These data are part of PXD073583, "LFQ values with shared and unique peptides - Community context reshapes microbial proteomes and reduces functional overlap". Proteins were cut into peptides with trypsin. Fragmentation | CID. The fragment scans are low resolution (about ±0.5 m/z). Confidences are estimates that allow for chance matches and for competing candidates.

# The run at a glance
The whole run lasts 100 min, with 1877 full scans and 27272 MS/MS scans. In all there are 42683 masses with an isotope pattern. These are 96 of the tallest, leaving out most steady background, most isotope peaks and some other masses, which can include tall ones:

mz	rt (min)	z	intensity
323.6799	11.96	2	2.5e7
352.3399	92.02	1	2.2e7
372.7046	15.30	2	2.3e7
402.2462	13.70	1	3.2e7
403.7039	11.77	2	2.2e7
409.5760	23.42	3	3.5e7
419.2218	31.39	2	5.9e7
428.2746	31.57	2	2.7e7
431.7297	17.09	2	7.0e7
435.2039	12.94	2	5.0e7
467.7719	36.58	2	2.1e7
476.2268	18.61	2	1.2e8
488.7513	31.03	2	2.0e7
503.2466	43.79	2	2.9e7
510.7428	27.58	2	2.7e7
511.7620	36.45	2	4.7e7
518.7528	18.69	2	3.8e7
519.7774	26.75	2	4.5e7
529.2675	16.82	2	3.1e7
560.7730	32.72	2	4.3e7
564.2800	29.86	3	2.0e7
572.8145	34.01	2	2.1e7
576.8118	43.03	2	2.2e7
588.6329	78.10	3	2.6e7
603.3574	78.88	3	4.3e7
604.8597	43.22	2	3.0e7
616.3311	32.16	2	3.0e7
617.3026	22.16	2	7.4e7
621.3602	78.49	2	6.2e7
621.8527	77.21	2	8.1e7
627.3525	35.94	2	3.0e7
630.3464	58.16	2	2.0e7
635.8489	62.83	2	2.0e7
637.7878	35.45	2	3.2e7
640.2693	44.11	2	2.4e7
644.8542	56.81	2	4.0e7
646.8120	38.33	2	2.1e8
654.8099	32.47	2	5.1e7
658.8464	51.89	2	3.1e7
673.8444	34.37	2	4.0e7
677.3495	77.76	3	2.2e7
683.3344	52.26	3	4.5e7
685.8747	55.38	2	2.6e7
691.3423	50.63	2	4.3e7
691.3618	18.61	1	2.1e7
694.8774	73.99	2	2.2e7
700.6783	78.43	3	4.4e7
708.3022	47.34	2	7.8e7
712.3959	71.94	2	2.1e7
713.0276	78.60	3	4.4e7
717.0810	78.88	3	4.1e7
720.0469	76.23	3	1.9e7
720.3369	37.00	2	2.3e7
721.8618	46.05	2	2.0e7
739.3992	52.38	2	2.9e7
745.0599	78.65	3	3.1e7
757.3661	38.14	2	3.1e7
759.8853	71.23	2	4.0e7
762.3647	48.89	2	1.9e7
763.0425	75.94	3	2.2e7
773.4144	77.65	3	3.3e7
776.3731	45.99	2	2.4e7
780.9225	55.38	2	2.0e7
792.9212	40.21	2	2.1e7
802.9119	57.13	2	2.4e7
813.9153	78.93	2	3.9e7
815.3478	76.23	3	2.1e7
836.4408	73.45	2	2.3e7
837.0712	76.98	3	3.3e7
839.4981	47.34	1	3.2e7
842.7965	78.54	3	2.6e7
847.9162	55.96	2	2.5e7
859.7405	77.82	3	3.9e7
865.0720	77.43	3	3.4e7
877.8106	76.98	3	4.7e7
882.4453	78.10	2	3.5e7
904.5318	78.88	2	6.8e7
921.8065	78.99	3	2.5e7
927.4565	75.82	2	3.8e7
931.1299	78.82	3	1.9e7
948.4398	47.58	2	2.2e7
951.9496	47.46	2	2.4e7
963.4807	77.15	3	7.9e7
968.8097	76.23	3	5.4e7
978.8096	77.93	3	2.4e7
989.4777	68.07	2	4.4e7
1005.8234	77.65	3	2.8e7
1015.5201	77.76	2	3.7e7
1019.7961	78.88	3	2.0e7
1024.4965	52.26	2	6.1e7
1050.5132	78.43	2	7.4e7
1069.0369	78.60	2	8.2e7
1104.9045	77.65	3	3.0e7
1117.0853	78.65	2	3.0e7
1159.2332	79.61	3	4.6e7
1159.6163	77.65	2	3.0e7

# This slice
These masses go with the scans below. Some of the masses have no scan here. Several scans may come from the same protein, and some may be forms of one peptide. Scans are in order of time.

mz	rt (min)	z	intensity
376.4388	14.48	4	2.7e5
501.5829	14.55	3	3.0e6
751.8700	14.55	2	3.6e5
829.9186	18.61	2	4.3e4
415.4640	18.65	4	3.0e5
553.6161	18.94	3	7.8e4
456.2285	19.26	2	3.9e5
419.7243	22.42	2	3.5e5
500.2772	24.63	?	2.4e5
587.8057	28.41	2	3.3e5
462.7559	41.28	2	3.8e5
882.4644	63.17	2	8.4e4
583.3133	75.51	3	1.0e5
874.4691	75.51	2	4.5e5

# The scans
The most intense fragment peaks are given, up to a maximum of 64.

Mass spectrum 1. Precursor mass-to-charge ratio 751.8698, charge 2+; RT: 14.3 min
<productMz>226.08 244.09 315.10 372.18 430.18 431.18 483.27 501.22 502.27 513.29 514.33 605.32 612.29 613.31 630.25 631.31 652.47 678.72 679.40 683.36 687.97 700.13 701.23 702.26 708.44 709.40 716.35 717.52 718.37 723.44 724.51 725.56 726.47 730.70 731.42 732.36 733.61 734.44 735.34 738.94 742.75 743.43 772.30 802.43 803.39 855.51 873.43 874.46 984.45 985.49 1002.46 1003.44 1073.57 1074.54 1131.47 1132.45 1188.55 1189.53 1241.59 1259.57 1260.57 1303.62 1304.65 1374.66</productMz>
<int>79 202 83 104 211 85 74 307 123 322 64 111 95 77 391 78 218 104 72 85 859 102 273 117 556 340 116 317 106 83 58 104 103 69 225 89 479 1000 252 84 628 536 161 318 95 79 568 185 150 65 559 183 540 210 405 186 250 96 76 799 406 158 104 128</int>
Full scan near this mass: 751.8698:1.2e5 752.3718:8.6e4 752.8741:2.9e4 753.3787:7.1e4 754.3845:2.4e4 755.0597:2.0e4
Proposed peptides:
* KADDAEAATEEKPK (0.99)
Peak assignments: y(2)-H2O at 226.08 | y(2) at 244.09 | b(3) at 315.10 | y(3) at 372.18 | b(4) at 430.18 | b(4)+i at 431.18 | b(5) or y(4) at 501.22 | b(6)-H2O or y(5)-H2O at 612.29 | b(6) or y(5) at 630.25 | y(12)²⁺ at 652.47 | b(7)-H2O at 683.36 | y(13)²⁺ at 687.97 | b(7) at 701.23 | b(7)+i at 702.26 | y(6) at 731.42 | y(6)+i at 732.36 | p-H2O²⁺ at 742.75 | b(8) at 772.30 | y(7) at 802.43 | y(7)+i at 803.39 | y(8) at 873.43 | y(8)+i at 874.46 | b(10)-H2O or y(9)-H2O at 984.45 | y(9) at 1002.46 | y(9)+i at 1003.44 | y(10) at 1073.57 | y(10)+i at 1074.54 | b(11) at 1131.47 | b(11)+i at 1132.45 | y(11) at 1188.55 | y(11)+i at 1189.53 | b(12)-H2O at 1241.59 | b(12) at 1259.57 | b(12)+i at 1260.57 | y(12) at 1303.62 | y(12)+i at 1304.65 | y(13) at 1374.66

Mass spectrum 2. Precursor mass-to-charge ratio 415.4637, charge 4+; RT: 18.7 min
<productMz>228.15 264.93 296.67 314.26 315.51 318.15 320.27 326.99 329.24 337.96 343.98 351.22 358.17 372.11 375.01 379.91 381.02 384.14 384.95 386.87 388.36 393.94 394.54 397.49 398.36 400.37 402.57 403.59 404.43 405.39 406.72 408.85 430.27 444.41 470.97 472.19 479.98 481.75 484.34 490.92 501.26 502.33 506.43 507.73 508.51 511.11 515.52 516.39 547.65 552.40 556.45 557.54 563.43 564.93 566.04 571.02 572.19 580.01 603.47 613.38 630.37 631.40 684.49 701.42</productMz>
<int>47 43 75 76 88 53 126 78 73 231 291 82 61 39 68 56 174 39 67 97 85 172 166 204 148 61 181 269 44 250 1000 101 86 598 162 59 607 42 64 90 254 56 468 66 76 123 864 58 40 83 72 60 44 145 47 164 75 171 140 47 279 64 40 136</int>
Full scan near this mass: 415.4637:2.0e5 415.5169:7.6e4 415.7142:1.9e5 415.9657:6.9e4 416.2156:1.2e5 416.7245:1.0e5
Compared with scan 1, the neutral mass is about 156.10 Da heavier. Recurring here: scan 1's b(4) and b(7). Moved by the same mass: that scan's y(2) to 400.37 (y(3) here).
Proposed peptides:
* KADDAEAATEEKPKR (0.99)
Peak assignments: b(7)²⁺ at 351.22 | b(8)²⁺ at 386.87 | y(6)²⁺ at 393.94 | y(3) at 400.37 | b(4) at 430.27 | y(7)²⁺ at 444.41 | y(8)²⁺ at 479.98 | b(5) at 501.26 | b(5)+i at 502.33 | y(9)-H2O²⁺ at 506.43 | y(9)²⁺ at 515.52 | y(10)²⁺ at 580.01 | b(6) or b(12)²⁺ at 630.37 | b(7) at 701.42

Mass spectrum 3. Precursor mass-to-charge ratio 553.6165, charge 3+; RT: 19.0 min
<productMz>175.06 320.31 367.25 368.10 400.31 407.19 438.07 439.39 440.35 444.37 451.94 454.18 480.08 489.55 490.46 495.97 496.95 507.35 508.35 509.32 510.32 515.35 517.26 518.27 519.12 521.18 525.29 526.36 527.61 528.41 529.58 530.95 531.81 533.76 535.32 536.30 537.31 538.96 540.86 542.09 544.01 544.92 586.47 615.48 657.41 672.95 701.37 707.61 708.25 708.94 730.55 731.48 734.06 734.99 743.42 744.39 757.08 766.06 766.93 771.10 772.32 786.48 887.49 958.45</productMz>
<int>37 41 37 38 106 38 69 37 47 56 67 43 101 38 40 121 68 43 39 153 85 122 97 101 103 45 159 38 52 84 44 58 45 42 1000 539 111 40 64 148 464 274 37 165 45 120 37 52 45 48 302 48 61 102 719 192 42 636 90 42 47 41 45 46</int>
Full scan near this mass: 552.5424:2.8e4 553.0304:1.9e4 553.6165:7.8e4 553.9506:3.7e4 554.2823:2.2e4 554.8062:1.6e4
Same neutral mass as scan 2, in a different charge state and at about the same time. Recurring here: scan 2's b(7), y(3), y(7)²⁺, y(8)²⁺ and y(9)²⁺.
Proposed peptides:
* KADDAEAATEEKPKR (0.99)
Peak assignments: y(1) at 175.06 | y(3) at 400.31 | y(7)²⁺ at 444.37 | y(8)²⁺ at 480.08 | b(14)³⁺ at 495.97 | y(9)²⁺ at 515.35 | y(4) at 528.41 | y(11)²⁺ at 615.48 | y(5) at 657.41 | y(12)²⁺ at 672.95 | b(7) at 701.37 | y(13)²⁺ at 730.55 | y(14)²⁺ at 766.06 | b(8) at 772.32 | y(6) at 786.48 | y(7) at 887.49 | y(8) at 958.45

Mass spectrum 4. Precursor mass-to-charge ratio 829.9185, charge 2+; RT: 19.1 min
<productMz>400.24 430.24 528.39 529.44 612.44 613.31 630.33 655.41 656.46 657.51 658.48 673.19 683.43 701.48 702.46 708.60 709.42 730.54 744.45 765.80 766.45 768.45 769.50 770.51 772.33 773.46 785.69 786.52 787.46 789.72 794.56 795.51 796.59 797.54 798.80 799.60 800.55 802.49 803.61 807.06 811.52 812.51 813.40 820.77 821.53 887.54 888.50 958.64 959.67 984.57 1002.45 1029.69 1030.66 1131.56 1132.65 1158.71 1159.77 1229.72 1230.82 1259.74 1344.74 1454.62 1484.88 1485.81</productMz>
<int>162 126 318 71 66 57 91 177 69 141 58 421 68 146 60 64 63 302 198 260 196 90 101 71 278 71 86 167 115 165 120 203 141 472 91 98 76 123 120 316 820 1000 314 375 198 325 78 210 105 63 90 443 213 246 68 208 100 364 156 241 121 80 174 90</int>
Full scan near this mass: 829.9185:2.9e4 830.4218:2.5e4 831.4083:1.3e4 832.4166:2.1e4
The same neutral mass as scan 2, at another charge and at about the same time. Shared peaks include that scan's b(4), b(7) and y(3).
Proposed peptides:
* KADDAEAATEEKPKR (0.99)
Peak assignments: y(3) at 400.24 | b(4) at 430.24 | y(4) at 528.39 | y(4)+i at 529.44 | b(6)-H2O at 612.44 | b(6) at 630.33 | y(5) at 657.51 | y(5)+i at 658.48 | y(12)²⁺ at 673.19 | b(7)-H2O at 683.43 | b(7) at 701.48 | b(7)+i at 702.46 | y(13)²⁺ at 730.54 | a(8) at 744.45 | y(6)-H2O at 768.45 | y(6)-NH3 at 769.50 | b(8) at 772.33 | b(8)+i at 773.46 | y(6) at 786.52 | p-H2O²⁺ at 820.77 | y(7) at 887.54 | y(7)+i at 888.50 | y(8) at 958.64 | y(8)+i at 959.67 | b(10)-H2O at 984.57 | b(10) at 1002.45 | y(9) at 1029.69 | y(9)+i at 1030.66 | b(11) at 1131.56 | b(11)+i at 1132.65 | y(10) at 1158.71 | y(10)+i at 1159.77 | y(11) at 1229.72 | y(11)+i at 1230.82 | b(12) at 1259.74 | y(12) at 1344.74 | b(14) at 1484.88 | b(14)+i at 1485.81

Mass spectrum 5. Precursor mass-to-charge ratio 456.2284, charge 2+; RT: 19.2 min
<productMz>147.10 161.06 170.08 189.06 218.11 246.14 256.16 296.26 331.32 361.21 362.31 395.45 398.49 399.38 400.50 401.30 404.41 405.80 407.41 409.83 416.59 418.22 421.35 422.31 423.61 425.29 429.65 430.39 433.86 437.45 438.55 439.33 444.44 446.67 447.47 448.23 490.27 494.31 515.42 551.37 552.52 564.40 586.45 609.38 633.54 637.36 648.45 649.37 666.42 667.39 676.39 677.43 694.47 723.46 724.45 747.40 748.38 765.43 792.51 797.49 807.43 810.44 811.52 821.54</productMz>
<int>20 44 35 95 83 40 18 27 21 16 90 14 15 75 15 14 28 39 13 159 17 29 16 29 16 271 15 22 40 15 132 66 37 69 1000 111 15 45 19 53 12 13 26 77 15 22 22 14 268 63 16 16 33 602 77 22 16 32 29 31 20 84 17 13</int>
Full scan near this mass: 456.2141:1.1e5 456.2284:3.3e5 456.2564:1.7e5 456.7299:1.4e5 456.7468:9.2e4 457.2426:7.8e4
Proposed peptides:
* TSNDYIAK (0.95)
Peak assignments: a(2) at 161.06 | b(2) at 189.06 | y(2) at 218.11 | y(3) at 331.32 | y(6)²⁺ at 362.31 | y(7)²⁺ at 405.80 | b(4) at 418.22 | p-H2O²⁺ at 447.47 | y(4) at 494.31 | y(5) at 609.38 | a(6) at 666.42 | b(6) at 694.47 | y(6) at 723.46 | y(6)+i at 724.45 | b(7)-H2O at 747.40 | b(7) at 765.43 | y(7)-H2O at 792.51 | y(7) at 810.44 | y(7)+i at 811.52

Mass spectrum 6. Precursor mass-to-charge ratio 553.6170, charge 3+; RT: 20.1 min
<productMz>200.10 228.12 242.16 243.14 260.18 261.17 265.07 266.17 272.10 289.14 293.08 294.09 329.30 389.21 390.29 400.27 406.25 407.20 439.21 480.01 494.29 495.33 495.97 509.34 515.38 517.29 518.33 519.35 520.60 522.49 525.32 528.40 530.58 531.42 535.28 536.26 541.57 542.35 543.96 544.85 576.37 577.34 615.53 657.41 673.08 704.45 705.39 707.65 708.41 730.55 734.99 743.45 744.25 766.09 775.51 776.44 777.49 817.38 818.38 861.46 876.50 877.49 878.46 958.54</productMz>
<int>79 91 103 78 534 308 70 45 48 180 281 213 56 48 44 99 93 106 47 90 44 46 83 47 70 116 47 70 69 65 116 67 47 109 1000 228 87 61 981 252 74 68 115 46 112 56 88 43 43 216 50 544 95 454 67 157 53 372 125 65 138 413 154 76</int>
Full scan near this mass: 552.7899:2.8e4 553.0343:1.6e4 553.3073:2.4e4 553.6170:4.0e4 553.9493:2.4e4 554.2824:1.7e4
The same precursor as scan 3. Recurring here: scan 3's y(5), y(8), y(8)²⁺, y(9)²⁺, y(11)²⁺, y(12)²⁺, y(13)²⁺ and y(14)²⁺.
Proposed peptides:
* KADDAEAATEEKPKR (0.90)
Peak assignments: b(2) at 200.10 | y(5)²⁺ at 329.30 | y(3) at 400.27 | y(8)²⁺ at 480.01 | b(14)³⁺ at 495.97 | y(9)²⁺ at 515.38 | y(4) at 528.40 | y(11)²⁺ at 615.53 | y(5) at 657.41 | y(12)²⁺ at 673.08 | y(13)²⁺ at 730.55 | y(14)²⁺ at 766.09 | y(8) at 958.54

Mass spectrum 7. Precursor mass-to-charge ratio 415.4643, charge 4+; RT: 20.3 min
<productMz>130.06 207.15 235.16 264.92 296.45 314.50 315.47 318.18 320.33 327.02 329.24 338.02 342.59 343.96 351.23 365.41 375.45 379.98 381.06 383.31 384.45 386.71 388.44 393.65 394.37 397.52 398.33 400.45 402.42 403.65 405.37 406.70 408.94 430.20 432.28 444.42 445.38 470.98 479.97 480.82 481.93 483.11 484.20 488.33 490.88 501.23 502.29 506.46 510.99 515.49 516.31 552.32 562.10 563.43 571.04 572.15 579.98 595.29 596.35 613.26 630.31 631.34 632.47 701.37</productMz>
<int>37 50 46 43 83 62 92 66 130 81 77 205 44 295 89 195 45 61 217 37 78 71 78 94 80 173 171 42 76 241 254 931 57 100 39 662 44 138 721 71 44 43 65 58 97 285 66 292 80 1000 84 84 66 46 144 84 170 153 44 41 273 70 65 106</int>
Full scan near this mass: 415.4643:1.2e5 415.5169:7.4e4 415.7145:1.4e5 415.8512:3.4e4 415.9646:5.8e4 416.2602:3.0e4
The same neutral mass as scan 3, at another charge. Recurring here: scan 3's b(7), y(7)²⁺, y(8)²⁺ and y(9)²⁺.
Proposed peptides:
* KADDAEAATEEKPKR (0.99)
Peak assignments: y(5)²⁺ at 329.24 | b(7)²⁺ at 351.23 | y(3)-NH3 at 383.31 | b(8)²⁺ at 386.71 | b(4) at 430.20 | y(7)²⁺ at 444.42 | y(8)-H2O²⁺ at 470.98 | y(8)²⁺ at 479.97 | b(5)-NH3 at 484.20 | b(5) at 501.23 | b(5)+i at 502.29 | y(9)-H2O²⁺ at 506.46 | y(9)²⁺ at 515.49 | y(10)²⁺ at 579.98 | b(6)-NH3 at 613.26 | b(6) or b(12)²⁺ at 630.31 | b(7) at 701.37

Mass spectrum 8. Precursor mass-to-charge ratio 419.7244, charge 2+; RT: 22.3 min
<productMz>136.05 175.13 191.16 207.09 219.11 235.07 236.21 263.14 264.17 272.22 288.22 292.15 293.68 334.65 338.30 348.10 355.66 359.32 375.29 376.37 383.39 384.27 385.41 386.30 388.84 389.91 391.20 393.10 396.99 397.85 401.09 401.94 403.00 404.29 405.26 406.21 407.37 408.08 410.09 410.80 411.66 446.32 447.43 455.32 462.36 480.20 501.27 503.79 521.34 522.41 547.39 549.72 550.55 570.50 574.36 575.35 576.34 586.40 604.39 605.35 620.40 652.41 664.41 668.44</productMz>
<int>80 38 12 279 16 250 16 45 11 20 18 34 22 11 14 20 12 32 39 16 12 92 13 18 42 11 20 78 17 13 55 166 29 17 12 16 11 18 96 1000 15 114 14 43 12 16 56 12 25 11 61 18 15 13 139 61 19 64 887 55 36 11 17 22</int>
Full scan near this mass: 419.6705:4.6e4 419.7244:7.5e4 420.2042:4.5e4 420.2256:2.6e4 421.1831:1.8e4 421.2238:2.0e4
Proposed peptides:
* AYGTSALR (0.99)
Peak assignments: imm(Y) at 136.05 | y(1) at 175.13 | a(2) at 207.09 | b(2) at 235.07 | b(3) at 292.15 | y(3) at 359.32 | y(7)²⁺ at 384.27 | b(4) at 393.10 | p-H2O²⁺ at 410.80 | y(4) at 446.32 | y(4)+i at 447.43 | y(5) at 547.39 | y(6)-H2O at 586.40 | y(6) at 604.39 | y(6)+i at 605.35

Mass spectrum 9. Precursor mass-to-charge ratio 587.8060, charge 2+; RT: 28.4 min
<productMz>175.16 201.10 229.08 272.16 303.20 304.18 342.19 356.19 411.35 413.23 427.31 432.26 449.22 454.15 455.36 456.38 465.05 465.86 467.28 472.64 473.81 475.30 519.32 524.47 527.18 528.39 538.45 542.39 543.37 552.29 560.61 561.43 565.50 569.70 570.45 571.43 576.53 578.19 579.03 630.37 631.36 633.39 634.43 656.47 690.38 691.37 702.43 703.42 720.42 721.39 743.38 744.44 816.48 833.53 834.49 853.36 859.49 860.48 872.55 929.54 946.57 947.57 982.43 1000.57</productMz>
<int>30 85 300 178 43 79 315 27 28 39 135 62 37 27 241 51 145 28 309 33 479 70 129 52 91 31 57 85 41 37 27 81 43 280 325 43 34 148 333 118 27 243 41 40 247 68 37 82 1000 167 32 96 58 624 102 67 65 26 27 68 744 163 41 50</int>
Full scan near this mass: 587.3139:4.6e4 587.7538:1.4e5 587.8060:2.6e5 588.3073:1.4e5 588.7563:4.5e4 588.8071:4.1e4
Proposed peptides:
* VEIISNSEQR (0.99)
Peak assignments: y(1) at 175.16 | a(2) at 201.10 | b(2) at 229.08 | y(2) at 303.20 | b(3) at 342.19 | a(4) at 427.31 | y(3) at 432.26 | b(4) at 455.36 | b(4)+i at 456.38 | y(8)-H2O²⁺ at 465.05 | y(8)²⁺ at 473.81 | y(4) at 519.32 | b(5)-H2O at 524.47 | y(9)²⁺ at 538.45 | b(5) at 542.39 | b(5)+i at 543.37 | p-H2O²⁺ at 579.03 | y(5) at 633.39 | y(5)+i at 634.43 | b(6) at 656.47 | y(6)-H2O at 702.43 | y(6)-NH3 at 703.42 | y(6) at 720.42 | y(6)+i at 721.39 | b(7) at 743.38 | y(7)-NH3 at 816.48 | y(7) at 833.53 | y(7)+i at 834.49 | b(8) at 872.55 | y(8)-NH3 at 929.54 | y(8) at 946.57 | y(8)+i at 947.57 | b(9) at 1000.57

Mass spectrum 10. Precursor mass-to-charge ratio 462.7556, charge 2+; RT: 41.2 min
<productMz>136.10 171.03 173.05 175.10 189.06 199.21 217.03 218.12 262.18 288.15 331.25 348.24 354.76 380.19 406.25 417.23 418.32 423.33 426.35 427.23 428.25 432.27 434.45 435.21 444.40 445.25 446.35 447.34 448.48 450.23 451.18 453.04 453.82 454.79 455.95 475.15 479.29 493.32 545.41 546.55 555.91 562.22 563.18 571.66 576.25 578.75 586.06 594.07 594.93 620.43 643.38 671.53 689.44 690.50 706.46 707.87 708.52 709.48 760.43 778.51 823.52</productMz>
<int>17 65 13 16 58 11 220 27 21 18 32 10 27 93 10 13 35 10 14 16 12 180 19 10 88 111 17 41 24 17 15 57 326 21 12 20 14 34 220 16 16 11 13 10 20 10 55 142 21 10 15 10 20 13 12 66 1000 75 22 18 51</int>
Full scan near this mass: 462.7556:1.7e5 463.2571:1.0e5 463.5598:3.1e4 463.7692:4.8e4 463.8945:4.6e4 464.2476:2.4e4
Proposed peptides:
* TDYLTIAK (0.99)
Peak assignments: a(2) at 189.06 | b(2) at 217.03 | y(3) at 331.25 | y(6)²⁺ at 354.76 | b(3) at 380.19 | y(4) at 432.27 | p-H2O²⁺ at 453.82 | b(4)-H2O at 475.15 | b(4) at 493.32 | y(5) at 545.41 | y(5)+i at 546.55 | y(6) at 708.52 | y(6)+i at 709.48 | b(7)-H2O at 760.43 | y(7) at 823.52

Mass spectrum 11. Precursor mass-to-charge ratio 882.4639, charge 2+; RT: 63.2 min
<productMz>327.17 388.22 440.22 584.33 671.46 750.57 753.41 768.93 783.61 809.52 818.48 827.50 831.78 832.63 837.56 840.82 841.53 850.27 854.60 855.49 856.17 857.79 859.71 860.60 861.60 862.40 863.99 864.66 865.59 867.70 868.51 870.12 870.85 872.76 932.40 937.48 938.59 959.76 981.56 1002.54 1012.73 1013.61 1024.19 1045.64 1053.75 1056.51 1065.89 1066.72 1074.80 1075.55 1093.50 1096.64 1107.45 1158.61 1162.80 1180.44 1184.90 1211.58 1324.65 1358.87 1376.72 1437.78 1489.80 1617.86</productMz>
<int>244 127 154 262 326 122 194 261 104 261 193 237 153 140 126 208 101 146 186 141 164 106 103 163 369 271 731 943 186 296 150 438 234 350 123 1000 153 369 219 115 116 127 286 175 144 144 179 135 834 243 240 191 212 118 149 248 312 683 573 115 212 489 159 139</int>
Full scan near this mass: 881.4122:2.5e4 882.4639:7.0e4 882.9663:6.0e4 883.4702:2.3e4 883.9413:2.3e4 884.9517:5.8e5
Proposed peptides:
* NLVIIDDYM[+15.9949]SPVLQK (0.99)
Peak assignments: b(3) at 327.17 | y(3) at 388.22 | b(4) at 440.22 | y(5) at 584.33 | y(6) at 671.46 | y(13)²⁺ at 768.93 | y(7) at 818.48 | y(8) at 981.56 | b(9) at 1093.50 | y(9) at 1096.64 | b(10) at 1180.44 | y(10) at 1211.58 | y(11) at 1324.65 | b(12) at 1376.72 | y(12) at 1437.78 | b(13) at 1489.80 | b(14) at 1617.86

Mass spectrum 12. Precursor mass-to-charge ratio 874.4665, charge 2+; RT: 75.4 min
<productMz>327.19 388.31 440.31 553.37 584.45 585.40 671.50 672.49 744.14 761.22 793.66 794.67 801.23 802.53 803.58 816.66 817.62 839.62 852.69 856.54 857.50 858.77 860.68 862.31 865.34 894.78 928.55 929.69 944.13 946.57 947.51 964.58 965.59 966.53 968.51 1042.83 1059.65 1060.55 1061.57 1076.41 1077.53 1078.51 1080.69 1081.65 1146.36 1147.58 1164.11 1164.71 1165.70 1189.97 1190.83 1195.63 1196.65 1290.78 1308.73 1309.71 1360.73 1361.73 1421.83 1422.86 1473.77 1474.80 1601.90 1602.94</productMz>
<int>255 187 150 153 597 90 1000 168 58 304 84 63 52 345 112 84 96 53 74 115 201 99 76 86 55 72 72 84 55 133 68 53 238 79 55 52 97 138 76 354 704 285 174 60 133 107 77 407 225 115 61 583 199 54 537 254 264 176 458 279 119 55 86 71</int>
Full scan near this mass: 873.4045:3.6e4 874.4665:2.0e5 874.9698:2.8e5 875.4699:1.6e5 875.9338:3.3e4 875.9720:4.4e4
Compared with scan 11, the neutral mass is about 15.99 Da lighter. Recurring here: that scan's b(3), b(4), y(3), y(5) and y(6). Moved by the same mass: that scan's b(9) to 1077.53, b(10) to 1164.71, b(12) to 1360.73, b(13) to 1473.77, b(14) to 1601.90.
Proposed peptides:
* NLVIIDDYMSPVLQK (0.99)
Peak assignments: b(3) at 327.19 | y(3) at 388.31 | b(4) at 440.31 | b(5) at 553.37 | y(5) at 584.45 | y(5)+i at 585.40 | y(6) at 671.50 | y(6)+i at 672.49 | y(13)²⁺ at 761.22 | y(7) at 802.53 | y(7)+i at 803.58 | y(14)²⁺ at 817.62 | b(8)-H2O at 928.55 | b(8) at 946.57 | y(8) at 965.59 | y(8)+i at 966.53 | b(9)-H2O at 1059.65 | b(9)-NH3 at 1060.55 | b(9)-NH3+i at 1061.57 | b(9) at 1077.53 | b(9)+i at 1078.51 | y(9) at 1080.69 | y(9)+i at 1081.65 | b(10) at 1164.71 | b(10)+i at 1165.70 | y(10) at 1195.63 | y(10)+i at 1196.65 | y(11)-H2O at 1290.78 | y(11) at 1308.73 | y(11)+i at 1309.71 | b(12) at 1360.73 | b(12)+i at 1361.73 | y(12) at 1421.83 | y(12)+i at 1422.86 | b(13) at 1473.77 | b(13)+i at 1474.80 | b(14) at 1601.90 | b(14)+i at 1602.94

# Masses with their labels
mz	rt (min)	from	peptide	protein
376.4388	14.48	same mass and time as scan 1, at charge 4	KADDAEAATEEKPK	tig
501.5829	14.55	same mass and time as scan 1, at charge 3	KADDAEAATEEKPK	tig
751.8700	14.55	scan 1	KADDAEAATEEKPK	tig
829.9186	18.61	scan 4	KADDAEAATEEKPKR	tig
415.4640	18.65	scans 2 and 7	KADDAEAATEEKPKR	tig
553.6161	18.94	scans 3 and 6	KADDAEAATEEKPKR	tig
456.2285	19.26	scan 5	TSNDYIAK	Exopolyphosphatase / guanosine-5'-triphosphate,3'-diphosphate pyrophosphatase (A0A1M5W7W5)
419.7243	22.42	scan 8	AYGTSALR	Exopolyphosphatase / guanosine-5'-triphosphate,3'-diphosphate pyrophosphatase (A0A1M5W7W5)
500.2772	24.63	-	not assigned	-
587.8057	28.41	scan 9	VEIISNSEQR	Exopolyphosphatase / guanosine-5'-triphosphate,3'-diphosphate pyrophosphatase (A0A1M5W7W5)
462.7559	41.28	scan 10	TDYLTIAK	Exopolyphosphatase / guanosine-5'-triphosphate,3'-diphosphate pyrophosphatase (A0A1M5W7W5)
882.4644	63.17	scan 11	NLVIIDDYM[+15.9949]SPVLQK	Exopolyphosphatase / guanosine-5'-triphosphate,3'-diphosphate pyrophosphatase (A0A1M5W7W5)
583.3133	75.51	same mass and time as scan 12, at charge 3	NLVIIDDYMSPVLQK	Exopolyphosphatase / guanosine-5'-triphosphate,3'-diphosphate pyrophosphatase (A0A1M5W7W5)
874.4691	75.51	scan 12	NLVIIDDYMSPVLQK	Exopolyphosphatase / guanosine-5'-triphosphate,3'-diphosphate pyrophosphatase (A0A1M5W7W5)

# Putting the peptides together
- Scans 1, 2, 3, 4, 6 and 7: 2 peptides of Trigger factor (tig, A0A1M6FL79, Butyrivibrio fibrisolvens). These scans cover residues 464-478 of its 488 residues.
- Scans 5, 8, 9, 10, 11 and 12: 5 peptides of Exopolyphosphatase / guanosine-5'-triphosphate,3'-diphosphate pyrophosphatase (SAMN02745229_00943, A0A1M5W7W5, Butyrivibrio fibrisolvens). These scans cover residues 79-86, 106-115, 211-225, 251-258 and 436-443 of its 514 residues.